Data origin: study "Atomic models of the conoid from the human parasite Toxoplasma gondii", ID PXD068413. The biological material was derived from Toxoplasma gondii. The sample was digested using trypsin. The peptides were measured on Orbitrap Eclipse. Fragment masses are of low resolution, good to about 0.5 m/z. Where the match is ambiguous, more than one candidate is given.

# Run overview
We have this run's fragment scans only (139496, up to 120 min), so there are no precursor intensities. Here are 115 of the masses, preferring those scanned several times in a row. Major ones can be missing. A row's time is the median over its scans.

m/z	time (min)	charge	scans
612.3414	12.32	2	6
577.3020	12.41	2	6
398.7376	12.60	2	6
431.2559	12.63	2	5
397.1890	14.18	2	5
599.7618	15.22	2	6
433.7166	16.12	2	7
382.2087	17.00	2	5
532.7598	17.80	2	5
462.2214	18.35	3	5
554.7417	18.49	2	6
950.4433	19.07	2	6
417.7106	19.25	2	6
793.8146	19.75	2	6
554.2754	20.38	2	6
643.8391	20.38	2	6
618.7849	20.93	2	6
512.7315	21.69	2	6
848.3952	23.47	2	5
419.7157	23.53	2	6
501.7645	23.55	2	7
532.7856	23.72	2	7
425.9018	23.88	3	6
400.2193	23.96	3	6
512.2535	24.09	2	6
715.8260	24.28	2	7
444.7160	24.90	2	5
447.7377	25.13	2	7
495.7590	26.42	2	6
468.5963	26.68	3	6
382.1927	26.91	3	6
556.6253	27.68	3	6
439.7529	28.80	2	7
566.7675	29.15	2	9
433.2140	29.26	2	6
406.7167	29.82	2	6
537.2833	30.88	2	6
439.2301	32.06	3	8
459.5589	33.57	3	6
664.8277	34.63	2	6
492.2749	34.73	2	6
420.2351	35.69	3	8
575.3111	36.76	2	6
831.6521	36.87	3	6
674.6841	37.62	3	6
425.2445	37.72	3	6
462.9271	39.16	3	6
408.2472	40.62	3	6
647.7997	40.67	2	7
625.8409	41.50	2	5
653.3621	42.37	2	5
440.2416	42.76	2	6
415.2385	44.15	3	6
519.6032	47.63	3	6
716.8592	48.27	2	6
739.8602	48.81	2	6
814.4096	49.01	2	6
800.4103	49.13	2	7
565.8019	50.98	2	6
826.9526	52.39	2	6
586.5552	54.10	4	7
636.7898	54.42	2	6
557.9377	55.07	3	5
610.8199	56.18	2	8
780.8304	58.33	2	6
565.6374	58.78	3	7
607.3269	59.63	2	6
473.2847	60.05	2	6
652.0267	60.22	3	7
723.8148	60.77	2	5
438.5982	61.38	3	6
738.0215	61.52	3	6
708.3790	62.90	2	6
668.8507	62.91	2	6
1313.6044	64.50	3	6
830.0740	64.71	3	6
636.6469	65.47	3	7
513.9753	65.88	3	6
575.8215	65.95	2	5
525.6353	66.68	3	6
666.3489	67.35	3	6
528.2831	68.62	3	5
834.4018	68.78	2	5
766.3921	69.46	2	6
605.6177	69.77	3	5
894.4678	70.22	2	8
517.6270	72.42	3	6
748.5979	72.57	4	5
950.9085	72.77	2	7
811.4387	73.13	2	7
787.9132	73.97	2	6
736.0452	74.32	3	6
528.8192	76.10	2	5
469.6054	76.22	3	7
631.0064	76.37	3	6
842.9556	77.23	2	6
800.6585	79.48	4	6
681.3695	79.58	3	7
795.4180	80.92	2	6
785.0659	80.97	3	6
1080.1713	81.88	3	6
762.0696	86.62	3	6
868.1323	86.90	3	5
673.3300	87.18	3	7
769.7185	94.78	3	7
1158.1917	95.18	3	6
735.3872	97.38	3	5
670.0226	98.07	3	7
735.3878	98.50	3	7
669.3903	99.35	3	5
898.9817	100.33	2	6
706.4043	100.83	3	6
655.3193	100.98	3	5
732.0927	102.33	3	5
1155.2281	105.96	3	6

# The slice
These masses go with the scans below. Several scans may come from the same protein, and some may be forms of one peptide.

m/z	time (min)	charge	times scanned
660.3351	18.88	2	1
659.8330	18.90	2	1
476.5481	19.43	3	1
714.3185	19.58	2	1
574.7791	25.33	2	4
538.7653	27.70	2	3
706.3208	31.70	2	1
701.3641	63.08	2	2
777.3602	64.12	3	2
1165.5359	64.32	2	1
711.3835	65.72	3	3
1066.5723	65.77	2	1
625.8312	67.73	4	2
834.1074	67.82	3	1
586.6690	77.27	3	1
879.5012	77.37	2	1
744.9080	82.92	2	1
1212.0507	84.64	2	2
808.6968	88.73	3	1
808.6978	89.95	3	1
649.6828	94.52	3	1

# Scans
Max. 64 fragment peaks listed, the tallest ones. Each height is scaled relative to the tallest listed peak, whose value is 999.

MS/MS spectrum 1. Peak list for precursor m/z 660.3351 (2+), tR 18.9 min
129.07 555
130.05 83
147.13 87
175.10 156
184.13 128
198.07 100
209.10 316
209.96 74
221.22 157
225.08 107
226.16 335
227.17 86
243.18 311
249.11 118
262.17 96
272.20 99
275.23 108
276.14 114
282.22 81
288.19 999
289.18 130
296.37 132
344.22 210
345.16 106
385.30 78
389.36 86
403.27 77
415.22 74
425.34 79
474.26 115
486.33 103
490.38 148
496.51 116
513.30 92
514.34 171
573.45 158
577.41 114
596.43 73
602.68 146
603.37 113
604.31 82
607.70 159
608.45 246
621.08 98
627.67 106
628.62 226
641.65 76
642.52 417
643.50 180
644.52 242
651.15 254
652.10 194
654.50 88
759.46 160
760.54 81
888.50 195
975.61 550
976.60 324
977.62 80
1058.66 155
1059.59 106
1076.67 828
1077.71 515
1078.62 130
What it could be: {"NKTSEDAVADLR isolated at M+1": "very high, 99%"}
Protein: Dihydroorotate dehydrogenase (quinone), mitochondrial (TGME49_210790, A0A125YJK1)
Fragment assignments:
129.07 555 none
130.05 83 none
147.13 87 none
175.10 156 y1
184.13 128 none
198.07 100 none
209.10 316 none
209.96 74 none
221.22 157 none
225.08 107 b2-H2O
226.16 335 b2-NH3
227.17 86 none
243.18 311 b2
249.11 118 none
262.17 96 none
272.20 99 none
275.23 108 none
276.14 114 none
282.22 81 none
288.19 999 y2
289.18 130 none
296.37 132 none
344.22 210 b3
345.16 106 none
385.30 78 y3-H2O
389.36 86 none
403.27 77 none
415.22 74 none
425.34 79 none
474.26 115 y4
486.33 103 none
490.38 148 none
496.51 116 none
513.30 92 none
514.34 171 none
573.45 158 y5
577.41 114 none
596.43 73 none
602.68 146 none
603.37 113 none
604.31 82 none
607.70 159 none
608.45 246 none
621.08 98 none
627.67 106 none
628.62 226 none
641.65 76 none
642.52 417 none
643.50 180 none
644.52 242 y6
651.15 254 p-H2O++
652.10 194 none
654.50 88 none
759.46 160 y7
760.54 81 y7 M+1
888.50 195 y8
975.61 550 y9
976.60 324 y9 M+1
977.62 80 none
1058.66 155 y10-H2O
1059.59 106 y10-H2O M+1
1076.67 828 y10
1077.71 515 y10 M+1
1078.62 130 none

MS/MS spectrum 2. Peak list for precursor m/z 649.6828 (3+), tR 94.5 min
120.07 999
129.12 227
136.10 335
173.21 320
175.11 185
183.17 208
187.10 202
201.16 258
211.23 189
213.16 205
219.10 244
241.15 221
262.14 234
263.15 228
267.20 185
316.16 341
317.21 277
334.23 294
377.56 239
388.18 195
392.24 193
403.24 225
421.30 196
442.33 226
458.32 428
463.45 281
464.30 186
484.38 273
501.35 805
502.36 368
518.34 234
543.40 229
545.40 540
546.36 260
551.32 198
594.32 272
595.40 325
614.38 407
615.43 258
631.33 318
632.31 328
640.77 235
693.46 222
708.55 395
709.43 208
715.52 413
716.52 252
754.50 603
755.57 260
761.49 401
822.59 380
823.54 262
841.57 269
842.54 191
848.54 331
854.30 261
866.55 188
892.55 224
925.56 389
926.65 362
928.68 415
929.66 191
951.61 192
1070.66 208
What it could be: {"FADFLVVNLSSPNTPGLR": "very high, 99%"}
Protein: Dihydroorotate dehydrogenase (quinone), mitochondrial (TGME49_210790, A0A125YJK1)
Fragment assignments:
120.07 999 immonium F
129.12 227 none
136.10 335 none
173.21 320 y3++
175.11 185 y1
183.17 208 none
187.10 202 none
201.16 258 b2-H2O
211.23 189 none
213.16 205 none
219.10 244 b2
241.15 221 none
262.14 234 none
263.15 228 none
267.20 185 none
316.16 341 b3-H2O
317.21 277 none
334.23 294 b3
377.56 239 none
388.18 195 none
392.24 193 none
403.24 225 none
421.30 196 y8++
442.33 226 y4
458.32 428 none
463.45 281 none
464.30 186 none
484.38 273 none
501.35 805 b9-H2O++
502.36 368 none
518.34 234 none
543.40 229 y5
545.40 540 none
546.36 260 none
551.32 198 none
594.32 272 b5
595.40 325 none
614.38 407 none
615.43 258 none
631.33 318 none
632.31 328 none
640.77 235 none
693.46 222 b6
708.55 395 none
709.43 208 none
715.52 413 none
716.52 252 none
754.50 603 y7
755.57 260 y7 M+1
761.49 401 none
822.59 380 none
823.54 262 none
841.57 269 y8
842.54 191 none
848.54 331 none
854.30 261 none
866.55 188 none
892.55 224 none
925.56 389 none
926.65 362 none
928.68 415 y9
929.66 191 y9 M+1
951.61 192 none
1070.66 208 none

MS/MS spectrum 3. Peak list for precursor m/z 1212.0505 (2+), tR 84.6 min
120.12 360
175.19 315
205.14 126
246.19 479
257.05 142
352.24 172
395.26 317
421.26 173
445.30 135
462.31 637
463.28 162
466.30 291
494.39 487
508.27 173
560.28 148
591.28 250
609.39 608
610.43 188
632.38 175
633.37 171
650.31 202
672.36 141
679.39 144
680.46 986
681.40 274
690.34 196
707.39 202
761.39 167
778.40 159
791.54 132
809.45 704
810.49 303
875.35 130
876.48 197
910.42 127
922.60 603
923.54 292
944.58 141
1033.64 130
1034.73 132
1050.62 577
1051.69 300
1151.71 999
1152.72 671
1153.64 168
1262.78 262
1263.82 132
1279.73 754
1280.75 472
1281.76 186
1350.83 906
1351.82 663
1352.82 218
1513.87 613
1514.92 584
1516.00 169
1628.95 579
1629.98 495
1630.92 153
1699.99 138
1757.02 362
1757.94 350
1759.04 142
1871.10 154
What it could be: {"FGFNSNGADYAQTQLEAFSEAR": "very high, 99%"}
Protein: Dihydroorotate dehydrogenase (quinone), mitochondrial (TGME49_210790, A0A125YJK1)
Fragment assignments:
120.12 360 none
175.19 315 y1
205.14 126 b2
246.19 479 y2
257.05 142 none
352.24 172 b3
395.26 317 none
421.26 173 none
445.30 135 y4-NH3
462.31 637 y4
463.28 162 y4 M+1
466.30 291 b4
494.39 487 none
508.27 173 none
560.28 148 none
591.28 250 none
609.39 608 y5
610.43 188 y5 M+1
632.38 175 none
633.37 171 none
650.31 202 b6-NH3
672.36 141 none
679.39 144 none
680.46 986 y6
681.40 274 y6 M+1
690.34 196 none
707.39 202 b7-NH3
761.39 167 none
778.40 159 b8-NH3
791.54 132 y7-H2O
809.45 704 y7
810.49 303 y7 M+1
875.35 130 none
876.48 197 none
910.42 127 b9
922.60 603 y8
923.54 292 y8 M+1
944.58 141 none
1033.64 130 y9-NH3
1034.73 132 none
1050.62 577 y9
1051.69 300 y9 M+1
1151.71 999 y10
1152.72 671 y10 M+1
1153.64 168 none
1262.78 262 y11-NH3
1263.82 132 y11-NH3 M+1
1279.73 754 y11
1280.75 472 y11 M+1
1281.76 186 none
1350.83 906 y12
1351.82 663 y12 M+1
1352.82 218 none
1513.87 613 y13
1514.92 584 y13 M+1
1516.00 169 none
1628.95 579 y14
1629.98 495 y14 M+1
1630.92 153 none
1699.99 138 y15
1757.02 362 y16
1757.94 350 y16 M+1
1759.04 142 none
1871.10 154 y17

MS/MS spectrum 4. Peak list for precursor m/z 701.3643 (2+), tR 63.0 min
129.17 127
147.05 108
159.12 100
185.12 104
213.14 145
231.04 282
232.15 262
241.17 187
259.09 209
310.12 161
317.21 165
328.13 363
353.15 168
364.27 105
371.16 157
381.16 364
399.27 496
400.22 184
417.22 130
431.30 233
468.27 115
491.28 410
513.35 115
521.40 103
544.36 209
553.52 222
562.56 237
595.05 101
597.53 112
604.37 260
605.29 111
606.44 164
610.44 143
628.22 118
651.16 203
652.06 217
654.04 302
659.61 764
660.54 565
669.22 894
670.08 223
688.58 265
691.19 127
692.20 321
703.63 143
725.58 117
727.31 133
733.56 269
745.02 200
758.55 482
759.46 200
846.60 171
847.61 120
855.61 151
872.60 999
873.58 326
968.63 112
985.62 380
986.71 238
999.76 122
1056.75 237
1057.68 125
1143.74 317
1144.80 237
What it could be: {"EESALNVDINGLK": "very high, 99%"}
Protein: Dihydroorotate dehydrogenase (quinone), mitochondrial (TGME49_210790, A0A125YJK1)
Fragment assignments:
129.17 127 y1-H2O
147.05 108 none
159.12 100 none
185.12 104 none
213.14 145 none
231.04 282 none
232.15 262 none
241.17 187 b2-H2O
259.09 209 b2
310.12 161 none
317.21 165 y3
328.13 363 b3-H2O
353.15 168 none
364.27 105 none
371.16 157 none
381.16 364 none
399.27 496 b4-H2O
400.22 184 b4-H2O M+1
417.22 130 b4
431.30 233 y4
468.27 115 none
491.28 410 none
513.35 115 none
521.40 103 none
544.36 209 y5
553.52 222 none
562.56 237 none
595.05 101 none
597.53 112 none
604.37 260 none
605.29 111 none
606.44 164 none
610.44 143 none
628.22 118 none
651.16 203 none
652.06 217 none
654.04 302 none
659.61 764 y6
660.54 565 none
669.22 894 none
670.08 223 none
688.58 265 none
691.19 127 none
692.20 321 p-H2O++
703.63 143 none
725.58 117 none
727.31 133 none
733.56 269 none
745.02 200 none
758.55 482 y7
759.46 200 y7 M+1
846.60 171 none
847.61 120 none
855.61 151 none
872.60 999 y8
873.58 326 y8 M+1
968.63 112 y9-NH3
985.62 380 y9
986.71 238 y9 M+1
999.76 122 none
1056.75 237 y10
1057.68 125 y10 M+1
1143.74 317 y11
1144.80 237 y11 M+1

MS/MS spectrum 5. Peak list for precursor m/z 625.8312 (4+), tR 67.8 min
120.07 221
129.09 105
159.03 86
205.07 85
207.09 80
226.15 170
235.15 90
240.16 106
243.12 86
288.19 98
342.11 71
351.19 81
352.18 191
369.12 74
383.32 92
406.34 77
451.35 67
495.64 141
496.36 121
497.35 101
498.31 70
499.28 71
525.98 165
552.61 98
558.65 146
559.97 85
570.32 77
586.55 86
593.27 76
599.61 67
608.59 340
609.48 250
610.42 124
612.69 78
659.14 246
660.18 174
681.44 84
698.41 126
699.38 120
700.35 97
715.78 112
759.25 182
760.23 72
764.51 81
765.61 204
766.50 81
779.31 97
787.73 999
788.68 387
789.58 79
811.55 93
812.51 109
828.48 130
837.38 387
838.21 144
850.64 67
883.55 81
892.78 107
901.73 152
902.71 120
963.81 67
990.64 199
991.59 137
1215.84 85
What it could be: {"M[Oxidation]GFSFLEVGSITPKPQPGNPKPR": "very high, 98%"}
Protein: Dihydroorotate dehydrogenase (quinone), mitochondrial (TGME49_210790, A0A125YJK1)
Fragment assignments:
120.07 221 immonium F
129.09 105 none
159.03 86 none
205.07 85 b2
207.09 80 none
226.15 170 none
235.15 90 none
240.16 106 none
243.12 86 none
288.19 98 none
342.11 71 none
351.19 81 none
352.18 191 b3
369.12 74 none
383.32 92 y3-NH3 or y7++
406.34 77 none
451.35 67 none
495.64 141 none
496.36 121 none
497.35 101 y4
498.31 70 none
499.28 71 none
525.98 165 none
552.61 98 none
558.65 146 y16+++
559.97 85 y10++
570.32 77 none
586.55 86 none
593.27 76 none
599.61 67 y11-H2O++
608.59 340 y11++
609.48 250 none
610.42 124 none
612.69 78 none
659.14 246 y12++
660.18 174 none
681.44 84 b6-H2O
698.41 126 none
699.38 120 none
700.35 97 none
715.78 112 y13++
759.25 182 y14++
760.23 72 none
764.51 81 none
765.61 204 y7
766.50 81 y7 M+1
779.31 97 none
787.73 999 y15++
788.68 387 none
789.58 79 none
811.55 93 none
812.51 109 none
828.48 130 b7
837.38 387 y16++
838.21 144 none
850.64 67 none
883.55 81 none
892.78 107 none
901.73 152 y17++
902.71 120 none
963.81 67 none
990.64 199 y9
991.59 137 y9 M+1
1215.84 85 y11

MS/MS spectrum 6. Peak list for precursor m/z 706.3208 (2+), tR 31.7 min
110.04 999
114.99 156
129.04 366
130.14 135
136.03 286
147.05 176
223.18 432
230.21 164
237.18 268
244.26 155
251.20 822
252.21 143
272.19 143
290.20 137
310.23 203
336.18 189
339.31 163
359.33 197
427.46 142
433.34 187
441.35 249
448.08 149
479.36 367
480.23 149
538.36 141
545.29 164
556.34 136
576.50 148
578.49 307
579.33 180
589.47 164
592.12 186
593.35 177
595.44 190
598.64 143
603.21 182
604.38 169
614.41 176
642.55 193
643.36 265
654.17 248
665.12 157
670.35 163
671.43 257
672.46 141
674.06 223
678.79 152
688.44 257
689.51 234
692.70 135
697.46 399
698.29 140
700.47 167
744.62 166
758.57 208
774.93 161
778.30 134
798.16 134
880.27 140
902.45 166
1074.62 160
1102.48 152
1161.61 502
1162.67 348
What it could be: {"HLSTAC[Carbamidomethyl]VSDMYK": "very high, 99%"}
Protein: Dihydroorotate dehydrogenase (quinone), mitochondrial (TGME49_210790, A0A125YJK1)
Fragment assignments:
110.04 999 none
114.99 156 none
129.04 366 y1-H2O
130.14 135 none
136.03 286 immonium Y
147.05 176 y1
223.18 432 a2
230.21 164 none
237.18 268 none
244.26 155 none
251.20 822 b2
252.21 143 none
272.19 143 none
290.20 137 none
310.23 203 y2 or a3
336.18 189 none
339.31 163 none
359.33 197 none
427.46 142 none
433.34 187 none
441.35 249 y3
448.08 149 none
479.36 367 none
480.23 149 none
538.36 141 none
545.29 164 none
556.34 136 y4
576.50 148 none
578.49 307 none
579.33 180 none
589.47 164 none
592.12 186 none
593.35 177 none
595.44 190 none
598.64 143 none
603.21 182 none
604.38 169 none
614.41 176 none
642.55 193 none
643.36 265 y5
654.17 248 none
665.12 157 none
670.35 163 b6
671.43 257 none
672.46 141 none
674.06 223 none
678.79 152 none
688.44 257 none
689.51 234 none
692.70 135 none
697.46 399 p-H2O++
698.29 140 none
700.47 167 none
744.62 166 none
758.57 208 none
774.93 161 none
778.30 134 none
798.16 134 none
880.27 140 none
902.45 166 y7
1074.62 160 y9
1102.48 152 b10
1161.61 502 y10
1162.67 348 y10 M+1

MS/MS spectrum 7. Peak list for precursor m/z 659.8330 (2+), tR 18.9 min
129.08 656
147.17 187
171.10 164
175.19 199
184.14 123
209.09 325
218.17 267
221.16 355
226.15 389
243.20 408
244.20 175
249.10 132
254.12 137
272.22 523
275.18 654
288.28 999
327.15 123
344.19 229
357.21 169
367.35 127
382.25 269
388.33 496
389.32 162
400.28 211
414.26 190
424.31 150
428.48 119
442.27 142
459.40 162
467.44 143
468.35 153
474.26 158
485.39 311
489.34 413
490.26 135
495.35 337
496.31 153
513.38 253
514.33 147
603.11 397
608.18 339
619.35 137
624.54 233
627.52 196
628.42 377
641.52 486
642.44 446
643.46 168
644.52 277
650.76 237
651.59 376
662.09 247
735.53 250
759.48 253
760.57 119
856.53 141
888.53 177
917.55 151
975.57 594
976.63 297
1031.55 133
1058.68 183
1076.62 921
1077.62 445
What it could be: {"NKTSEDAVADLR": "very high, 99%"}
Protein: Dihydroorotate dehydrogenase (quinone), mitochondrial (TGME49_210790, A0A125YJK1)
Fragment assignments:
129.08 656 none
147.17 187 none
171.10 164 none
175.19 199 y1
184.14 123 none
209.09 325 none
218.17 267 none
221.16 355 none
226.15 389 b2-NH3
243.20 408 b2
244.20 175 none
249.10 132 none
254.12 137 none
272.22 523 none
275.18 654 none
288.28 999 y2
327.15 123 none
344.19 229 b3
357.21 169 none
367.35 127 none
382.25 269 none
388.33 496 none
389.32 162 none
400.28 211 none
414.26 190 b4-NH3
424.31 150 none
428.48 119 none
442.27 142 none
459.40 162 none
467.44 143 none
468.35 153 none
474.26 158 y4
485.39 311 none
489.34 413 none
490.26 135 none
495.35 337 none
496.31 153 none
513.38 253 none
514.33 147 none
603.11 397 y11++
608.18 339 none
619.35 137 none
624.54 233 none
627.52 196 none
628.42 377 none
641.52 486 none
642.44 446 none
643.46 168 none
644.52 277 y6
650.76 237 p-H2O++
651.59 376 none
662.09 247 none
735.53 250 none
759.48 253 y7
760.57 119 y7 M+1
856.53 141 none
888.53 177 y8
917.55 151 none
975.57 594 y9
976.63 297 y9 M+1
1031.55 133 b10
1058.68 183 none
1076.62 921 y10
1077.62 445 y10 M+1

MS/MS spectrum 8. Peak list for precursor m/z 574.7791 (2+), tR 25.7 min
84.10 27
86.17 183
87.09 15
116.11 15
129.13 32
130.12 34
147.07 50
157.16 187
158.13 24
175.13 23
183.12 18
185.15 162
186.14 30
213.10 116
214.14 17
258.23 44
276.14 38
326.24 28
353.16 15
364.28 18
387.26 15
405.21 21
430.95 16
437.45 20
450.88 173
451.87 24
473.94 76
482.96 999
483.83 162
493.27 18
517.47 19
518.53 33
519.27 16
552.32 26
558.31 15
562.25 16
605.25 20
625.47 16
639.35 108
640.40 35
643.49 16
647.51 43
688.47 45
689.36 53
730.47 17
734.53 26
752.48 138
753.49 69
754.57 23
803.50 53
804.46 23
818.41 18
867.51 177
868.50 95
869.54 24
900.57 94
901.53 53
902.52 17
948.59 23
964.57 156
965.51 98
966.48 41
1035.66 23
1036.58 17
What it could be: {"IAPDLSM[Oxidation]EEK": "very high, 99%"}
Protein: Dihydroorotate dehydrogenase (quinone), mitochondrial (TGME49_210790, A0A125YJK1)
Fragment assignments:
84.10 27 none
86.17 183 none
87.09 15 none
116.11 15 none
129.13 32 y1-H2O
130.12 34 y1-NH3
147.07 50 y1
157.16 187 a2
158.13 24 none
175.13 23 none
183.12 18 none
185.15 162 b2
186.14 30 none
213.10 116 none
214.14 17 none
258.23 44 y2-H2O
276.14 38 y2
326.24 28 none
353.16 15 none
364.28 18 none
387.26 15 none
405.21 21 y3
430.95 16 none
437.45 20 none
450.88 173 none
451.87 24 none
473.94 76 none
482.96 999 y8++
483.83 162 none
493.27 18 none
517.47 19 none
518.53 33 y9++
519.27 16 none
552.32 26 y4
558.31 15 none
562.25 16 none
605.25 20 none
625.47 16 none
639.35 108 y5
640.40 35 y5 M+1
643.49 16 none
647.51 43 none
688.47 45 none
689.36 53 none
730.47 17 none
734.53 26 y6-H2O
752.48 138 y6
753.49 69 y6 M+1
754.57 23 none
803.50 53 none
804.46 23 none
818.41 18 none
867.51 177 y7
868.50 95 y7 M+1
869.54 24 none
900.57 94 none
901.53 53 none
902.52 17 none
948.59 23 none
964.57 156 y8
965.51 98 y8 M+1
966.48 41 none
1035.66 23 y9
1036.58 17 y9 M+1

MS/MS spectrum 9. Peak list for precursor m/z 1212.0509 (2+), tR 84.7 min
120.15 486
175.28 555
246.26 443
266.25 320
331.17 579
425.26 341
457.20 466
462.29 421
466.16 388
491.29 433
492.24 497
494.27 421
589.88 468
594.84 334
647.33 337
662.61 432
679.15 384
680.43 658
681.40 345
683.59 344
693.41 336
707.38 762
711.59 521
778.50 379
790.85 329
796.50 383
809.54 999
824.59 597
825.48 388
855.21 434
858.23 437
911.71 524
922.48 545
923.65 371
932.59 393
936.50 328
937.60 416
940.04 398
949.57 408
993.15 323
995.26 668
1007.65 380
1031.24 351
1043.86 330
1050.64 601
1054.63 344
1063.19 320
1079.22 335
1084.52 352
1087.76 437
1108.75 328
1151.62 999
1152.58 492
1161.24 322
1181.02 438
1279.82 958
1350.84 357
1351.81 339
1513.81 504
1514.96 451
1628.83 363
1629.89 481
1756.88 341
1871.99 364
Same precursor as scan 3 and at about the same time. The peaks in common include that scan's y8, y9, y10, y11, y12, y13, y14 and y16.
What it could be: {"FGFNSNGADYAQTQLEAFSEAR": "very high, 99%"}
Protein: Dihydroorotate dehydrogenase (quinone), mitochondrial (TGME49_210790, A0A125YJK1)
Fragment assignments:
120.15 486 none
175.28 555 y1
246.26 443 y2
266.25 320 none
331.17 579 none
425.26 341 none
457.20 466 none
462.29 421 y4
466.16 388 b4
491.29 433 none
492.24 497 none
494.27 421 none
589.88 468 none
594.84 334 none
647.33 337 none
662.61 432 none
679.15 384 none
680.43 658 y6
681.40 345 y6 M+1
683.59 344 none
693.41 336 none
707.38 762 b7-NH3
711.59 521 none
778.50 379 none
790.85 329 none
796.50 383 none
809.54 999 y7
824.59 597 none
825.48 388 none
855.21 434 none
858.23 437 none
911.71 524 none
922.48 545 y8
923.65 371 y8 M+1
932.59 393 none
936.50 328 none
937.60 416 none
940.04 398 none
949.57 408 none
993.15 323 none
995.26 668 none
1007.65 380 none
1031.24 351 none
1043.86 330 none
1050.64 601 y9
1054.63 344 none
1063.19 320 none
1079.22 335 none
1084.52 352 none
1087.76 437 none
1108.75 328 none
1151.62 999 y10
1152.58 492 y10 M+1
1161.24 322 none
1181.02 438 none
1279.82 958 y11
1350.84 357 y12
1351.81 339 y12 M+1
1513.81 504 y13
1514.96 451 y13 M+1
1628.83 363 y14
1629.89 481 none
1756.88 341 y16
1871.99 364 none

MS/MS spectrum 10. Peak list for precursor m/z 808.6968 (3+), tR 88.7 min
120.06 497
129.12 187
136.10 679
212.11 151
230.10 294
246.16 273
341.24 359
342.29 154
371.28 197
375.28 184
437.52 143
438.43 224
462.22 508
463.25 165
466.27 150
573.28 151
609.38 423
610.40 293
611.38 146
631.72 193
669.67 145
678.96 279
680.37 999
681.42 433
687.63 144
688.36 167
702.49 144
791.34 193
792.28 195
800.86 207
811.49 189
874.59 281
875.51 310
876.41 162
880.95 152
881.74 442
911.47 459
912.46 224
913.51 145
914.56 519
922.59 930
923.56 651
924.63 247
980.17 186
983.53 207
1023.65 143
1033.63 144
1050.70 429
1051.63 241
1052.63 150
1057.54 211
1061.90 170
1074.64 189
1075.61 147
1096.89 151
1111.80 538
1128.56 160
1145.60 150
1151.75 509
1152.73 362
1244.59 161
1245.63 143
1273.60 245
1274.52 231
Against scan 9, this peptide measures about 0.98 Da heavier. Shared peaks include scan 9's b4, y2, y4, y6, y8, y9 and y10.
What it could be: {"FGFNSN[Deamidated]GADYAQTQLEAFSEAR": "high, 85%"}
Protein: Dihydroorotate dehydrogenase (quinone), mitochondrial (TGME49_210790, A0A125YJK1)
Fragment assignments:
120.06 497 immonium F
129.12 187 none
136.10 679 immonium Y
212.11 151 none
230.10 294 none
246.16 273 y2
341.24 359 none
342.29 154 none
371.28 197 none
375.28 184 y3
437.52 143 none
438.43 224 none
462.22 508 y4
463.25 165 y4 M+1
466.27 150 b4
573.28 151 b11++
609.38 423 y5
610.40 293 none
611.38 146 none
631.72 193 none
669.67 145 none
678.96 279 b13-H2O++
680.37 999 y6
681.42 433 y6 M+1
687.63 144 none
688.36 167 none
702.49 144 none
791.34 193 none
792.28 195 none
800.86 207 none
811.49 189 none
874.59 281 none
875.51 310 none
876.41 162 none
880.95 152 none
881.74 442 none
911.47 459 b9
912.46 224 b9 M+1
913.51 145 none
914.56 519 none
922.59 930 y8
923.56 651 y8 M+1
924.63 247 none
980.17 186 y18++
983.53 207 none
1023.65 143 none
1033.63 144 y9-NH3
1050.70 429 y9
1051.63 241 y9 M+1
1052.63 150 none
1057.54 211 b10-NH3
1061.90 170 none
1074.64 189 b10
1075.61 147 b10 M+1
1096.89 151 none
1111.80 538 none
1128.56 160 none
1145.60 150 b11
1151.75 509 y10
1152.73 362 y10 M+1
1244.59 161 none
1245.63 143 none
1273.60 245 b12
1274.52 231 b12 M+1

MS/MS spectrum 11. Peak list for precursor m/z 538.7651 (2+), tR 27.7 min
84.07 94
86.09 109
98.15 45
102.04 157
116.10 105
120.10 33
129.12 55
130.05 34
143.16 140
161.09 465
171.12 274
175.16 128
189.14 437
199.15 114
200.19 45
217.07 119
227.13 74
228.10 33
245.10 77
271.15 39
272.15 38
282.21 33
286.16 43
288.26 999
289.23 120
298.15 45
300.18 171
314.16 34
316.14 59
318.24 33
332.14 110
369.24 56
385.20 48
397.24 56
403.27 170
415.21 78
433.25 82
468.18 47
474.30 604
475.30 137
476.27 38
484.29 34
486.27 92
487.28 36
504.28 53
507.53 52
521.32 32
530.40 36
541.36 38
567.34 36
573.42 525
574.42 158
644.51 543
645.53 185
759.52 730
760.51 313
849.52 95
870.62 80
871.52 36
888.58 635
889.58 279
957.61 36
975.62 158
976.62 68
Relative to scan 7, this peptide measures about 242.14 Da lighter. The peaks in common include that scan's y1, y2, y4, y6, y7, y8 and y9.
What it could be: {"TSEDAVADLR": "very high, 99%"}
Protein: Dihydroorotate dehydrogenase (quinone), mitochondrial (TGME49_210790, A0A125YJK1)
Fragment assignments:
84.07 94 none
86.09 109 immonium L/I
98.15 45 none
102.04 157 none
116.10 105 none
120.10 33 none
129.12 55 none
130.05 34 none
143.16 140 none
161.09 465 a2
171.12 274 b2-H2O
175.16 128 y1
189.14 437 b2
199.15 114 none
200.19 45 none
217.07 119 none
227.13 74 none
228.10 33 none
245.10 77 none
271.15 39 y2-NH3
272.15 38 none
282.21 33 none
286.16 43 none
288.26 999 y2
289.23 120 none
298.15 45 none
300.18 171 b3-H2O
314.16 34 none
316.14 59 none
318.24 33 b3
332.14 110 none
369.24 56 none
385.20 48 y3-H2O
397.24 56 none
403.27 170 y3
415.21 78 b4-H2O
433.25 82 b4
468.18 47 none
474.30 604 y4
475.30 137 y4 M+1
476.27 38 none
484.29 34 none
486.27 92 b5-H2O
487.28 36 b5-H2O M+1
504.28 53 b5
507.53 52 none
521.32 32 none
530.40 36 none
541.36 38 none
567.34 36 none
573.42 525 y5
574.42 158 y5 M+1
644.51 543 y6
645.53 185 y6 M+1
759.52 730 y7
760.51 313 y7 M+1
849.52 95 none
870.62 80 none
871.52 36 none
888.58 635 y8
889.58 279 y8 M+1
957.61 36 y9-H2O
975.62 158 y9
976.62 68 y9 M+1

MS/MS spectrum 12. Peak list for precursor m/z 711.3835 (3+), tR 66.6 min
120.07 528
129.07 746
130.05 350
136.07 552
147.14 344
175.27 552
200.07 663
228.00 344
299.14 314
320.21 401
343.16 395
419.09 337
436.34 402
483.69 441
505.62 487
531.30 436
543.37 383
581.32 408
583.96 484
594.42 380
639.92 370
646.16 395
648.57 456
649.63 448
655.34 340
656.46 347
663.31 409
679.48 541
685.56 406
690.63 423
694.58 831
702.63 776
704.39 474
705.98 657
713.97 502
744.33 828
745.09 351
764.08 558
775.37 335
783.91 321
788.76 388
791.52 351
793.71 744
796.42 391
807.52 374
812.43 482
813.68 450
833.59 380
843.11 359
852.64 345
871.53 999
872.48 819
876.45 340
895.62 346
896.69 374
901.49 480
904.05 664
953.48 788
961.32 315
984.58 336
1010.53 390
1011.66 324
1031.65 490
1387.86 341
What it could be: {"NLDGFVVSNTTIQRPETLK": "very high, 99%"}
Protein: Dihydroorotate dehydrogenase (quinone), mitochondrial (TGME49_210790, A0A125YJK1)
Fragment assignments:
120.07 528 immonium F
129.07 746 y1-H2O
130.05 350 none
136.07 552 none
147.14 344 y1
175.27 552 none
200.07 663 a2
228.00 344 b2
299.14 314 none
320.21 401 none
343.16 395 b3
419.09 337 none
436.34 402 none
483.69 441 none
505.62 487 none
531.30 436 none
543.37 383 y9++
581.32 408 none
583.96 484 none
594.42 380 none
639.92 370 none
646.16 395 none
648.57 456 none
649.63 448 none
655.34 340 none
656.46 347 none
663.31 409 none
679.48 541 none
685.56 406 none
690.63 423 none
694.58 831 y12++
702.63 776 none
704.39 474 none
705.98 657 none
713.97 502 none
744.33 828 y13++
745.09 351 none
764.08 558 none
775.37 335 none
783.91 321 none
788.76 388 none
791.52 351 none
793.71 744 y14++
796.42 391 none
807.52 374 none
812.43 482 none
813.68 450 none
833.59 380 none
843.11 359 none
852.64 345 none
871.53 999 y7
872.48 819 none
876.45 340 none
895.62 346 y16++
896.69 374 none
901.49 480 none
904.05 664 none
953.48 788 y17++
961.32 315 none
984.58 336 y8
1010.53 390 none
1011.66 324 none
1031.65 490 none
1387.86 341 y12

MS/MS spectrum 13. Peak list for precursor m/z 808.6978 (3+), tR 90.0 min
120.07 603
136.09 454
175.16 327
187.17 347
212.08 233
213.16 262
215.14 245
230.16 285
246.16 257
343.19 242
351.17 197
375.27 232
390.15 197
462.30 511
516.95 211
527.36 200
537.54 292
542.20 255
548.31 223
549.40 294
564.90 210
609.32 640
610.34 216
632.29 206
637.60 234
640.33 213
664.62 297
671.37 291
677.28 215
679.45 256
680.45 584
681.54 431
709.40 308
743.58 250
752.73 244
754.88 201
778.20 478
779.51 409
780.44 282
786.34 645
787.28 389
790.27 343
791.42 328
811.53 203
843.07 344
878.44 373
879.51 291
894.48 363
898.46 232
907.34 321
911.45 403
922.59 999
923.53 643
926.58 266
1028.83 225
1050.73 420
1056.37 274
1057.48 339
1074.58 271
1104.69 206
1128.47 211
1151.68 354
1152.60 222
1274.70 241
Same precursor as scan 10. The peaks in common include scan 10's y2, y3, y4, y5, y6, y8, y9 and y10.
What it could be: {"FGFNSN[Deamidated]GADYAQTQLEAFSEAR": "moderate, 75%", "FGFN[Deamidated]SNGADYAQTQLEAFSEAR": "very low, 15%"}
Protein: Dihydroorotate dehydrogenase (quinone), mitochondrial (TGME49_210790, A0A125YJK1)
Fragment assignments (best match):
120.07 603 immonium F
136.09 454 immonium Y
175.16 327 y1
187.17 347 b2-H2O
212.08 233 none
213.16 262 none
215.14 245 none
230.16 285 none
246.16 257 y2
343.19 242 none
351.17 197 none
375.27 232 y3
390.15 197 none
462.30 511 y4
516.95 211 none
527.36 200 none
537.54 292 none
542.20 255 none
548.31 223 none
549.40 294 none
564.90 210 none
609.32 640 y5
610.34 216 y5 M+1
632.29 206 none
637.60 234 b12++
640.33 213 y11++ or a6
664.62 297 none
671.37 291 none
677.28 215 none
679.45 256 none
680.45 584 y6
681.54 431 none
709.40 308 none
743.58 250 none
752.73 244 none
754.88 201 none
778.20 478 none
779.51 409 none
780.44 282 none
786.34 645 none
787.28 389 none
790.27 343 none
791.42 328 none
811.53 203 none
843.07 344 none
878.44 373 none
879.51 291 none
894.48 363 none
898.46 232 none
907.34 321 none
911.45 403 b9
922.59 999 y8
923.53 643 y8 M+1
926.58 266 none
1028.83 225 none
1050.73 420 y9
1056.37 274 none
1057.48 339 b10-NH3
1074.58 271 b10
1104.69 206 none
1128.47 211 none
1151.68 354 y10
1152.60 222 y10 M+1
1274.70 241 none

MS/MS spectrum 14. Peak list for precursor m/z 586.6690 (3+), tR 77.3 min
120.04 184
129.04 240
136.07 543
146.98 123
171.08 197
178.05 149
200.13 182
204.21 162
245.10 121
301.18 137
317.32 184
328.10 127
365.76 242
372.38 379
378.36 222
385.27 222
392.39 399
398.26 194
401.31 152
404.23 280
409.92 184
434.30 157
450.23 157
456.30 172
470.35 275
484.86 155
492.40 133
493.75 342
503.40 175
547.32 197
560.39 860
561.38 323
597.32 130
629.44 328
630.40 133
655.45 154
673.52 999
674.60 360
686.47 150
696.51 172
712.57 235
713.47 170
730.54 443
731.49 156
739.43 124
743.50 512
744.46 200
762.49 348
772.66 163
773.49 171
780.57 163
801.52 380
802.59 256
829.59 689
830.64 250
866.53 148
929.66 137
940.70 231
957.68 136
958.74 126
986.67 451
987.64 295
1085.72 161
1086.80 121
What it could be: {"LRDPFTAQGVLGVSLGK": "very high, 99%"}
Protein: Dihydroorotate dehydrogenase (quinone), mitochondrial (TGME49_210790, A0A125YJK1)
Fragment assignments:
120.04 184 immonium F
129.04 240 none
136.07 543 b2++
146.98 123 none
171.08 197 none
178.05 149 none
200.13 182 none
204.21 162 y2
245.10 121 none
301.18 137 none
317.32 184 y3
328.10 127 none
365.76 242 b6++
372.38 379 none
378.36 222 none
385.27 222 b3
392.39 399 none
398.26 194 none
401.31 152 b7++
404.23 280 y4
409.92 184 none
434.30 157 none
450.23 157 none
456.30 172 b8-H2O++
470.35 275 none
484.86 155 b9-H2O++
492.40 133 none
493.75 342 b9++
503.40 175 y5
547.32 197 none
560.39 860 y6
561.38 323 y6 M+1
597.32 130 none
629.44 328 b5
630.40 133 b5 M+1
655.45 154 none
673.52 999 y7
674.60 360 y7 M+1
686.47 150 none
696.51 172 none
712.57 235 b14-H2O++ or b6-H2O
713.47 170 none
730.54 443 b6
731.49 156 b6 M+1
739.43 124 none
743.50 512 none
744.46 200 none
762.49 348 none
772.66 163 y8
773.49 171 a7
780.57 163 none
801.52 380 b7
802.59 256 b7 M+1
829.59 689 y9
830.64 250 y9 M+1
866.53 148 none
929.66 137 b8
940.70 231 none
957.68 136 y10
958.74 126 none
986.67 451 b9
987.64 295 b9 M+1
1085.72 161 b10
1086.80 121 b10 M+1

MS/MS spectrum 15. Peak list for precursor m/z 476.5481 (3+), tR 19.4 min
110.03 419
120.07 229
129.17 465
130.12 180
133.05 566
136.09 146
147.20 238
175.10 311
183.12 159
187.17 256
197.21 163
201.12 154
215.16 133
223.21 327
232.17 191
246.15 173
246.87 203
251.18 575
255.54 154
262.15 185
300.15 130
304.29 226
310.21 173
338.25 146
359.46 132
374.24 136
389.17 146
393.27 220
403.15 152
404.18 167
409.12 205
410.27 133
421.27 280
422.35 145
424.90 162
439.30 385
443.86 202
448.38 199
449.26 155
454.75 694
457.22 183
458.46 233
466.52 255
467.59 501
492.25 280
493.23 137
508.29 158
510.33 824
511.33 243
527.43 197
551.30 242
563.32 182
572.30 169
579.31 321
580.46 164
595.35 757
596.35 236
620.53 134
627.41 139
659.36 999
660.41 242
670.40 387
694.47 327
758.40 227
Against scan 6, this peptide measures about 16.00 Da heavier. Shared peaks include that scan's b2, b6 and y1. Moved by the same mass: that scan's y3 to 457.22, y4 to 572.30, y5 to 659.36.
What it could be: {"HLSTAC[Carbamidomethyl]VSDM[Oxidation]YK": "very high, 99%"}
Protein: Dihydroorotate dehydrogenase (quinone), mitochondrial (TGME49_210790, A0A125YJK1)
Fragment assignments:
110.03 419 immonium H
120.07 229 none
129.17 465 y1-H2O
130.12 180 none
133.05 566 none
136.09 146 immonium Y
147.20 238 y1
175.10 311 none
183.12 159 none
187.17 256 none
197.21 163 none
201.12 154 none
215.16 133 none
223.21 327 a2
232.17 191 none
246.15 173 none
246.87 203 none
251.18 575 b2
255.54 154 none
262.15 185 none
300.15 130 none
304.29 226 none
310.21 173 y2
338.25 146 b3
359.46 132 none
374.24 136 none
389.17 146 none
393.27 220 none
403.15 152 none
404.18 167 none
409.12 205 none
410.27 133 none
421.27 280 b4-H2O
422.35 145 none
424.90 162 none
439.30 385 b4
443.86 202 none
448.38 199 none
449.26 155 none
454.75 694 none
457.22 183 y3
458.46 233 none
466.52 255 none
467.59 501 none
492.25 280 none
493.23 137 none
508.29 158 none
510.33 824 b5
511.33 243 b5 M+1
527.43 197 none
551.30 242 none
563.32 182 none
572.30 169 y4
579.31 321 none
580.46 164 none
595.35 757 none
596.35 236 none
620.53 134 none
627.41 139 none
659.36 999 y5
660.41 242 y5 M+1
670.40 387 b6
694.47 327 none
758.40 227 y6

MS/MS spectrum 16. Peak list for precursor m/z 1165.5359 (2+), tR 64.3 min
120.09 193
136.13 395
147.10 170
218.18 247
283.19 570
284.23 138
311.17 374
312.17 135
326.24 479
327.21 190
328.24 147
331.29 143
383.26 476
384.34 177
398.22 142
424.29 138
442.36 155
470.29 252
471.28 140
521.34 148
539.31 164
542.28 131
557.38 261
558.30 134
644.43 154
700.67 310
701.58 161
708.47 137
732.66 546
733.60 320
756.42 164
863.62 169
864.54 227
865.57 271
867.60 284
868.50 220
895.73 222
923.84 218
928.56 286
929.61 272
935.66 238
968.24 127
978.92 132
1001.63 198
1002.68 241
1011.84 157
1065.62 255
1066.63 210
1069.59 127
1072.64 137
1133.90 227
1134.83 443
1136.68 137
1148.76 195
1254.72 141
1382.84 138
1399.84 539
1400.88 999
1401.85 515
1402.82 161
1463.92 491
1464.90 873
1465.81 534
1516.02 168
What it could be: {"YFSSGPLDPETAHGYTM[Oxidation]ELAK": "very high, 99%"}
Protein: Dihydroorotate dehydrogenase (quinone), mitochondrial (TGME49_210790, A0A125YJK1)
Fragment assignments:
120.09 193 immonium F
136.13 395 none
147.10 170 y1
218.18 247 y2
283.19 570 a2
284.23 138 none
311.17 374 b2
312.17 135 none
326.24 479 none
327.21 190 none
328.24 147 none
331.29 143 y3
383.26 476 none
384.34 177 none
398.22 142 b3
424.29 138 none
442.36 155 y4-H2O
470.29 252 none
471.28 140 none
521.34 148 none
539.31 164 none
542.28 131 b5
557.38 261 none
558.30 134 none
644.43 154 none
700.67 310 none
701.58 161 none
708.47 137 y6
732.66 546 y13++
733.60 320 none
756.42 164 none
863.62 169 none
864.54 227 none
865.57 271 none
867.60 284 b8
868.50 220 none
895.73 222 none
923.84 218 y17++
928.56 286 y8
929.61 272 none
935.66 238 none
968.24 127 none
978.92 132 none
1001.63 198 none
1002.68 241 none
1011.84 157 none
1065.62 255 y9
1066.63 210 y9 M+1
1069.59 127 none
1072.64 137 none
1133.90 227 none
1134.83 443 none
1136.68 137 y10
1148.76 195 none
1254.72 141 none
1382.84 138 none
1399.84 539 none
1400.88 999 none
1401.85 515 none
1402.82 161 none
1463.92 491 y13
1464.90 873 none
1465.81 534 none
1516.02 168 none

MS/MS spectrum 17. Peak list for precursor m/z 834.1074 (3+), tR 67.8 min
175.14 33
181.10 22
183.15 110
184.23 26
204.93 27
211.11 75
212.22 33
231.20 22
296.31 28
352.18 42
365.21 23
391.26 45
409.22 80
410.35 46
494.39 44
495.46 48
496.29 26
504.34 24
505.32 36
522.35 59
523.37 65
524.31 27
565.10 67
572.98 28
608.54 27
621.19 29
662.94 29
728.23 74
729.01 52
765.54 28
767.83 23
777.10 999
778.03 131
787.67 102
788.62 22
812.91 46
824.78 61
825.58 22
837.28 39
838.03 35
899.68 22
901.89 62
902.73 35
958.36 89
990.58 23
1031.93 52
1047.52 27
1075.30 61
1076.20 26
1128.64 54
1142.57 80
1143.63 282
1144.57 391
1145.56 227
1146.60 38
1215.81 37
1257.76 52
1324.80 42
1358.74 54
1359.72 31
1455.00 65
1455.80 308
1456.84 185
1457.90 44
Same neutral mass as scan 5, in a different charge state and at about the same time. Recurring here: scan 5's b2, b3, y7, y9, y11, y11++, y15++ and y16++.
What it could be: {"M[Oxidation]GFSFLEVGSITPKPQPGNPKPR": "high, 90%"}
Protein: Dihydroorotate dehydrogenase (quinone), mitochondrial (TGME49_210790, A0A125YJK1)
Fragment assignments:
175.14 33 y1
181.10 22 none
183.15 110 none
184.23 26 none
204.93 27 b2
211.11 75 none
212.22 33 none
231.20 22 none
296.31 28 none
352.18 42 b3
365.21 23 none
391.26 45 none
409.22 80 none
410.35 46 none
494.39 44 none
495.46 48 none
496.29 26 none
504.34 24 none
505.32 36 none
522.35 59 none
523.37 65 none
524.31 27 none
565.10 67 none
572.98 28 none
608.54 27 y11++
621.19 29 none
662.94 29 none
728.23 74 none
729.01 52 none
765.54 28 y7
767.83 23 none
777.10 999 none
778.03 131 none
787.67 102 y15++
788.62 22 none
812.91 46 none
824.78 61 none
825.58 22 none
837.28 39 y16++
838.03 35 none
899.68 22 none
901.89 62 none
902.73 35 none
958.36 89 y18++
990.58 23 y9
1031.93 52 none
1047.52 27 none
1075.30 61 y20++
1076.20 26 none
1128.64 54 none
1142.57 80 none
1143.63 282 none
1144.57 391 none
1145.56 227 none
1146.60 38 none
1215.81 37 y11
1257.76 52 none
1324.80 42 none
1358.74 54 none
1359.72 31 none
1455.00 65 none
1455.80 308 none
1456.84 185 none
1457.90 44 none

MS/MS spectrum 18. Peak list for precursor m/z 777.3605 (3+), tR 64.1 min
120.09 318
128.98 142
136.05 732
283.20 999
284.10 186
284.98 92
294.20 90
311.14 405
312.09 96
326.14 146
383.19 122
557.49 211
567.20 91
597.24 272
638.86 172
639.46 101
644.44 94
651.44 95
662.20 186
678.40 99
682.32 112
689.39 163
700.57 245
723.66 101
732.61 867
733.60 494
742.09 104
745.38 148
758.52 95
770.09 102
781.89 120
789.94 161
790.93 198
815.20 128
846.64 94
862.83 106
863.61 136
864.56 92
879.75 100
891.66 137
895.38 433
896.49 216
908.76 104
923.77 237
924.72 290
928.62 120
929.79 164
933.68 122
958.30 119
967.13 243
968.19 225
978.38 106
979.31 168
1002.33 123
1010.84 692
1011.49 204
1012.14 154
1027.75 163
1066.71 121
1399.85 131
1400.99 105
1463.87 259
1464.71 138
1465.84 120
Same neutral mass as scan 16, in a different charge state and at about the same time. Shared peaks include scan 16's b2, y8, y13, y13++ and y17++.
What it could be: {"YFSSGPLDPETAHGYTM[Oxidation]ELAK": "high, 90%"}
Protein: Dihydroorotate dehydrogenase (quinone), mitochondrial (TGME49_210790, A0A125YJK1)
Fragment assignments:
120.09 318 immonium F
128.98 142 none
136.05 732 immonium Y
283.20 999 a2
284.10 186 none
284.98 92 none
294.20 90 none
311.14 405 b2
312.09 96 none
326.14 146 none
383.19 122 none
557.49 211 none
567.20 91 none
597.24 272 y16+++
638.86 172 none
639.46 101 none
644.44 94 none
651.44 95 none
662.20 186 none
678.40 99 none
682.32 112 none
689.39 163 none
700.57 245 none
723.66 101 none
732.61 867 y13++
733.60 494 none
742.09 104 none
745.38 148 none
758.52 95 none
770.09 102 none
781.89 120 none
789.94 161 y14++
790.93 198 none
815.20 128 none
846.64 94 y15++
862.83 106 b16++
863.61 136 none
864.56 92 none
879.75 100 none
891.66 137 none
895.38 433 y16++
896.49 216 none
908.76 104 none
923.77 237 y17++
924.72 290 none
928.62 120 y8
929.79 164 none
933.68 122 none
958.30 119 none
967.13 243 y18++
968.19 225 none
978.38 106 none
979.31 168 none
1002.33 123 none
1010.84 692 y19++
1011.49 204 none
1012.14 154 none
1027.75 163 none
1066.71 121 none
1399.85 131 none
1400.99 105 none
1463.87 259 y13
1464.71 138 y13 M+1
1465.84 120 none

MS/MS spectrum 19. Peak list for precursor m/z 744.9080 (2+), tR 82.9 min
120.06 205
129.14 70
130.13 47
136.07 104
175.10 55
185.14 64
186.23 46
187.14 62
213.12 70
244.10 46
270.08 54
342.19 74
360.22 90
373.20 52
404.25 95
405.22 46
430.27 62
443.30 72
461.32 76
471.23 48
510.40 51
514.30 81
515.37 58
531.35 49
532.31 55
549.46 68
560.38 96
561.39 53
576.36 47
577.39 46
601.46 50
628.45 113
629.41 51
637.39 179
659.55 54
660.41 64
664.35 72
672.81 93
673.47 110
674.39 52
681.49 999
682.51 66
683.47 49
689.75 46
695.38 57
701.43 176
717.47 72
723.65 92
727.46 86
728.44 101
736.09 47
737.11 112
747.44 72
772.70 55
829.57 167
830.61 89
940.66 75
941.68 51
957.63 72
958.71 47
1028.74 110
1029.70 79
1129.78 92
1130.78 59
Relative to scan 14, this peptide measures about 269.18 Da lighter. Recurring here: that scan's y4, y6, y7, y9 and y10. Shifted by that mass: that scan's b5 to 360.22 (b3 here), b6 to 461.32 (b4 here), b7 to 532.31 (b5 here), b8 to 660.41 (b6 here), b9 to 717.47 (b7 here).
What it could be: {"DPFTAQGVLGVSLGK": "very high, 99%"}
Protein: Dihydroorotate dehydrogenase (quinone), mitochondrial (TGME49_210790, A0A125YJK1)
Fragment assignments:
120.06 205 immonium F
129.14 70 y1-H2O
130.13 47 none
136.07 104 none
175.10 55 none
185.14 64 a2
186.23 46 none
187.14 62 y2-NH3
213.12 70 b2
244.10 46 none
270.08 54 none
342.19 74 b3-H2O
360.22 90 b3
373.20 52 none
404.25 95 y4
405.22 46 none
430.27 62 none
443.30 72 b4-H2O
461.32 76 b4
471.23 48 none
510.40 51 none
514.30 81 b5-H2O
515.37 58 none
531.35 49 none
532.31 55 b5
549.46 68 none
560.38 96 y6
561.39 53 none
576.36 47 none
577.39 46 none
601.46 50 none
628.45 113 none
629.41 51 none
637.39 179 none
659.55 54 none
660.41 64 b6
664.35 72 none
672.81 93 none
673.47 110 y7
674.39 52 y7 M+1
681.49 999 none
682.51 66 none
683.47 49 none
689.75 46 none
695.38 57 none
701.43 176 none
717.47 72 b7
723.65 92 none
727.46 86 none
728.44 101 none
736.09 47 p-H2O++
737.11 112 none
747.44 72 none
772.70 55 none
829.57 167 y9
830.61 89 y9 M+1
940.66 75 y10-NH3
941.68 51 y10-NH3 M+1
957.63 72 y10
958.71 47 y10 M+1
1028.74 110 y11
1029.70 79 y11 M+1
1129.78 92 y12
1130.78 59 y12 M+1

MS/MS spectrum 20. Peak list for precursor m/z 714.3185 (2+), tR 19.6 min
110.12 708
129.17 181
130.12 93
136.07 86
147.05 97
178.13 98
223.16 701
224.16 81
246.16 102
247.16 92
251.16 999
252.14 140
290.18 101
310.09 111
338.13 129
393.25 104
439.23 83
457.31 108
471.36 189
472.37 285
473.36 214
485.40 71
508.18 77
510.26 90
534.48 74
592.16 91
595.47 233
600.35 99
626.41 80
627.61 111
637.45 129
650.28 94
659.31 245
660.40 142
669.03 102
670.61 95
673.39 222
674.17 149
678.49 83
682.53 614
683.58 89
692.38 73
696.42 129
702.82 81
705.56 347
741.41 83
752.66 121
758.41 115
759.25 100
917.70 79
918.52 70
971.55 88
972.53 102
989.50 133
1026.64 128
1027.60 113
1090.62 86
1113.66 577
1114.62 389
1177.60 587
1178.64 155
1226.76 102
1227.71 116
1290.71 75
The same neutral mass as scan 15, in a different charge state and at about the same time. The peaks in common include that scan's b2, b3, b4, b5, y1, y3, y5 and y6.
What it could be: {"HLSTAC[Carbamidomethyl]VSDM[Oxidation]YK": "very high, 99%"}
Protein: Dihydroorotate dehydrogenase (quinone), mitochondrial (TGME49_210790, A0A125YJK1)
Fragment assignments:
110.12 708 none
129.17 181 y1-H2O
130.12 93 none
136.07 86 immonium Y
147.05 97 y1
178.13 98 none
223.16 701 a2
224.16 81 none
246.16 102 none
247.16 92 none
251.16 999 b2
252.14 140 none
290.18 101 none
310.09 111 y2 or a3
338.13 129 b3
393.25 104 none
439.23 83 b4
457.31 108 y3
471.36 189 none
472.37 285 none
473.36 214 none
485.40 71 none
508.18 77 none
510.26 90 b5
534.48 74 none
592.16 91 none
595.47 233 none
600.35 99 none
626.41 80 none
627.61 111 none
637.45 129 none
650.28 94 none
659.31 245 y5
660.40 142 none
669.03 102 none
670.61 95 none
673.39 222 none
674.17 149 none
678.49 83 none
682.53 614 none
683.58 89 none
692.38 73 none
696.42 129 none
702.82 81 none
705.56 347 p-H2O++
741.41 83 y6-NH3 or a7
752.66 121 none
758.41 115 y6
759.25 100 none
917.70 79 none
918.52 70 none
971.55 88 b9
972.53 102 none
989.50 133 y8
1026.64 128 none
1027.60 113 none
1090.62 86 y9
1113.66 577 none
1114.62 389 none
1177.60 587 y10
1178.64 155 y10 M+1
1226.76 102 none
1227.71 116 none
1290.71 75 y11

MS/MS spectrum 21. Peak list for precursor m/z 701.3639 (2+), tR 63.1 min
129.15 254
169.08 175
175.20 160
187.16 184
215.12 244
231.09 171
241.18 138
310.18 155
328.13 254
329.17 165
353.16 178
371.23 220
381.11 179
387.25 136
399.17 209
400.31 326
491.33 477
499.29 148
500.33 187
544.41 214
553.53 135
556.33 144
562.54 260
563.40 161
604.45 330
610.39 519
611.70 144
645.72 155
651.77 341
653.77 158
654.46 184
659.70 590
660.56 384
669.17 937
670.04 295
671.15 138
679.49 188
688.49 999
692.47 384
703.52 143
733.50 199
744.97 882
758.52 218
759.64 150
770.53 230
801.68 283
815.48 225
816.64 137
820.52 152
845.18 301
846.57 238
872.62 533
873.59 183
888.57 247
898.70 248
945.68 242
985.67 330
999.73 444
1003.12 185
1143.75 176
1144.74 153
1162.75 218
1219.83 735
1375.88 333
The same precursor as scan 4 and at about the same time. Shared peaks include scan 4's y5, y6, y7, y8, y9 and y11.
What it could be: {"EESALNVDINGLK": "very high, 99%"}
Protein: Dihydroorotate dehydrogenase (quinone), mitochondrial (TGME49_210790, A0A125YJK1)
Fragment assignments:
129.15 254 y1-H2O
169.08 175 none
175.20 160 none
187.16 184 none
215.12 244 none
231.09 171 a2
241.18 138 b2-H2O
310.18 155 none
328.13 254 b3-H2O
329.17 165 none
353.16 178 none
371.23 220 none
381.11 179 none
387.25 136 none
399.17 209 b4-H2O
400.31 326 none
491.33 477 none
499.29 148 none
500.33 187 none
544.41 214 y5
553.53 135 none
556.33 144 none
562.54 260 none
563.40 161 none
604.45 330 none
610.39 519 none
611.70 144 none
645.72 155 none
651.77 341 none
653.77 158 none
654.46 184 none
659.70 590 y6
660.56 384 none
669.17 937 none
670.04 295 none
671.15 138 none
679.49 188 none
688.49 999 none
692.47 384 p-H2O++
703.52 143 none
733.50 199 none
744.97 882 none
758.52 218 y7
759.64 150 none
770.53 230 none
801.68 283 none
815.48 225 none
816.64 137 none
820.52 152 none
845.18 301 none
846.57 238 none
872.62 533 y8
873.59 183 y8 M+1
888.57 247 none
898.70 248 none
945.68 242 none
985.67 330 y9
999.73 444 none
1003.12 185 none
1143.75 176 y11
1144.74 153 y11 M+1
1162.75 218 none
1219.83 735 none
1375.88 333 none

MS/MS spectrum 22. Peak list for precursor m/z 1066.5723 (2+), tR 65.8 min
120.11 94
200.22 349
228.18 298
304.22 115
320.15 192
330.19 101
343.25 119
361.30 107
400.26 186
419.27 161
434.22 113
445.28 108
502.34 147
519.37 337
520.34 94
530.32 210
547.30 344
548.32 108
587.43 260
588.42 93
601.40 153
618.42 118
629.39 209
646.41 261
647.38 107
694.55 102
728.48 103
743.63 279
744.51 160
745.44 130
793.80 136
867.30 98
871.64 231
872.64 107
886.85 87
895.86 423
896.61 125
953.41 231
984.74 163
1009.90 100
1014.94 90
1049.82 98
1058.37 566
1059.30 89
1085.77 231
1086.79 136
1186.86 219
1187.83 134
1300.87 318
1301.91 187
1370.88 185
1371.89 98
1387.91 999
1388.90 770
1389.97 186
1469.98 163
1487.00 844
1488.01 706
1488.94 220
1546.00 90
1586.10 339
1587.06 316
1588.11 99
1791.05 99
Same neutral mass as scan 12, at another charge. Recurring here: that scan's b3, y7, y8, y12, y12++, y14++, y16++ and y17++.
What it could be: {"NLDGFVVSNTTIQRPETLK": "very high, 99%"}
Protein: Dihydroorotate dehydrogenase (quinone), mitochondrial (TGME49_210790, A0A125YJK1)
Fragment assignments:
120.11 94 immonium F
200.22 349 a2
228.18 298 b2
304.22 115 none
320.15 192 none
330.19 101 none
343.25 119 b3
361.30 107 y3
400.26 186 b4
419.27 161 none
434.22 113 none
445.28 108 none
502.34 147 none
519.37 337 a5
520.34 94 none
530.32 210 b5-NH3
547.30 344 b5
548.32 108 b5 M+1
587.43 260 y5
588.42 93 y5 M+1
601.40 153 none
618.42 118 a6
629.39 209 b6-NH3
646.41 261 b6
647.38 107 b6 M+1
694.55 102 y12++
728.48 103 b7-NH3
743.63 279 y6
744.51 160 y6 M+1
745.44 130 none
793.80 136 y14++
867.30 98 y15++
871.64 231 y7
872.64 107 y7 M+1
886.85 87 y16-H2O++ or b16++
895.86 423 y16++
896.61 125 none
953.41 231 y17++
984.74 163 y8
1009.90 100 y18++
1014.94 90 none
1049.82 98 none
1058.37 566 none
1059.30 89 none
1085.77 231 y9
1086.79 136 y9 M+1
1186.86 219 y10
1187.83 134 y10 M+1
1300.87 318 y11
1301.91 187 y11 M+1
1370.88 185 y12-NH3
1371.89 98 y12-NH3 M+1
1387.91 999 y12
1388.90 770 y12 M+1
1389.97 186 none
1469.98 163 y13-NH3
1487.00 844 y13
1488.01 706 y13 M+1
1488.94 220 none
1546.00 90 b14
1586.10 339 y14
1587.06 316 y14 M+1
1588.11 99 none
1791.05 99 none

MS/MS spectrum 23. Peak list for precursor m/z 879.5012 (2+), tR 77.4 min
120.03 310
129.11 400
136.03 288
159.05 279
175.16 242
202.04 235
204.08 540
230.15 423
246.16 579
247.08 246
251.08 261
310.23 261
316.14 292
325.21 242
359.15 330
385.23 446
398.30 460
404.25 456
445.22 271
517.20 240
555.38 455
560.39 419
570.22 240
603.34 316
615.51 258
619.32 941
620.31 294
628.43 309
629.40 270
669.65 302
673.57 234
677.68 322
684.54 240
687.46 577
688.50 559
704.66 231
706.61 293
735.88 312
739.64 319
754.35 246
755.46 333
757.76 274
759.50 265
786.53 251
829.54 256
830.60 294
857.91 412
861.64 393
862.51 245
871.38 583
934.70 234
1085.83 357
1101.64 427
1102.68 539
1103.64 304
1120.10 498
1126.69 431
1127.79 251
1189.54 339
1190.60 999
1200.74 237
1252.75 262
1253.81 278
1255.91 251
The same neutral mass as scan 14, at another charge and at about the same time. Recurring here: scan 14's b3, b5, y2, y4, y6, y7 and y9.
What it could be: {"LRDPFTAQGVLGVSLGK": "very high, 99%"}
Protein: Dihydroorotate dehydrogenase (quinone), mitochondrial (TGME49_210790, A0A125YJK1)
Fragment assignments:
120.03 310 immonium F
129.11 400 y1-H2O
136.03 288 none
159.05 279 none
175.16 242 none
202.04 235 none
204.08 540 y2
230.15 423 none
246.16 579 none
247.08 246 none
251.08 261 none
310.23 261 none
316.14 292 none
325.21 242 none
359.15 330 none
385.23 446 b3
398.30 460 none
404.25 456 y4
445.22 271 none
517.20 240 none
555.38 455 none
560.39 419 y6
570.22 240 none
603.34 316 none
615.51 258 none
619.32 941 none
620.31 294 none
628.43 309 b12++
629.40 270 b5
669.65 302 none
673.57 234 y7
677.68 322 none
684.54 240 none
687.46 577 y14++
688.50 559 none
704.66 231 none
706.61 293 none
735.88 312 none
739.64 319 none
754.35 246 none
755.46 333 none
757.76 274 none
759.50 265 none
786.53 251 none
829.54 256 y9
830.60 294 none
857.91 412 none
861.64 393 none
862.51 245 none
871.38 583 none
934.70 234 none
1085.83 357 none
1101.64 427 none
1102.68 539 none
1103.64 304 none
1120.10 498 none
1126.69 431 none
1127.79 251 none
1189.54 339 none
1190.60 999 none
1200.74 237 none
1252.75 262 none
1253.81 278 none
1255.91 251 none

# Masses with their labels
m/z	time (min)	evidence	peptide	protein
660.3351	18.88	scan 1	NKTSEDAVADLR isolated at M+1	Dihydroorotate dehydrogenase (quinone), mitochondrial (A0A125YJK1)
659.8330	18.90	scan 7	NKTSEDAVADLR	Dihydroorotate dehydrogenase (quinone), mitochondrial (A0A125YJK1)
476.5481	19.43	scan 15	HLSTAC[Carbamidomethyl]VSDM[Oxidation]YK	Dihydroorotate dehydrogenase (quinone), mitochondrial (A0A125YJK1)
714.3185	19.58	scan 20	HLSTAC[Carbamidomethyl]VSDM[Oxidation]YK	Dihydroorotate dehydrogenase (quinone), mitochondrial (A0A125YJK1)
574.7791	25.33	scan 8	IAPDLSM[Oxidation]EEK	Dihydroorotate dehydrogenase (quinone), mitochondrial (A0A125YJK1)
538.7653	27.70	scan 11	TSEDAVADLR	Dihydroorotate dehydrogenase (quinone), mitochondrial (A0A125YJK1)
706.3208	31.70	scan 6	HLSTAC[Carbamidomethyl]VSDMYK	Dihydroorotate dehydrogenase (quinone), mitochondrial (A0A125YJK1)
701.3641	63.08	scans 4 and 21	EESALNVDINGLK	Dihydroorotate dehydrogenase (quinone), mitochondrial (A0A125YJK1)
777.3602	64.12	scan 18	YFSSGPLDPETAHGYTM[Oxidation]ELAK	Dihydroorotate dehydrogenase (quinone), mitochondrial (A0A125YJK1)
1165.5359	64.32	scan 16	YFSSGPLDPETAHGYTM[Oxidation]ELAK	Dihydroorotate dehydrogenase (quinone), mitochondrial (A0A125YJK1)
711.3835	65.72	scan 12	NLDGFVVSNTTIQRPETLK	Dihydroorotate dehydrogenase (quinone), mitochondrial (A0A125YJK1)
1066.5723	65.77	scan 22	NLDGFVVSNTTIQRPETLK	Dihydroorotate dehydrogenase (quinone), mitochondrial (A0A125YJK1)
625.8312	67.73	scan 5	M[Oxidation]GFSFLEVGSITPKPQPGNPKPR	Dihydroorotate dehydrogenase (quinone), mitochondrial (A0A125YJK1)
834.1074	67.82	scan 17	M[Oxidation]GFSFLEVGSITPKPQPGNPKPR	Dihydroorotate dehydrogenase (quinone), mitochondrial (A0A125YJK1)
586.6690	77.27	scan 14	LRDPFTAQGVLGVSLGK	Dihydroorotate dehydrogenase (quinone), mitochondrial (A0A125YJK1)
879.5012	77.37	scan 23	LRDPFTAQGVLGVSLGK	Dihydroorotate dehydrogenase (quinone), mitochondrial (A0A125YJK1)
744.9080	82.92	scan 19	DPFTAQGVLGVSLGK	Dihydroorotate dehydrogenase (quinone), mitochondrial (A0A125YJK1)
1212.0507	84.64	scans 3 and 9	FGFNSNGADYAQTQLEAFSEAR	Dihydroorotate dehydrogenase (quinone), mitochondrial (A0A125YJK1)
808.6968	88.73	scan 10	FGFNSN[Deamidated]GADYAQTQLEAFSEAR	Dihydroorotate dehydrogenase (quinone), mitochondrial (A0A125YJK1)
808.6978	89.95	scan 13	FGFNSN[Deamidated]GADYAQTQLEAFSEAR (site uncertain)	Dihydroorotate dehydrogenase (quinone), mitochondrial (A0A125YJK1)
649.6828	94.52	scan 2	FADFLVVNLSSPNTPGLR	Dihydroorotate dehydrogenase (quinone), mitochondrial (A0A125YJK1)

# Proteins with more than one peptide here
- Scans 1, 2, 3, 4, 5, 6, 7, 8, 9, 10, 11, 12, 13, 14, 15, 16, 17, 18, 19, 20, 21, 22 and 23: 12 peptides of Dihydroorotate dehydrogenase (quinone), mitochondrial (TGME49_210790, A0A125YJK1). These scans cover residues 196-216, 227-239, 263-285, 299-349, 358-375, 440-449, 460-478 and 495-506 of its 592 residues.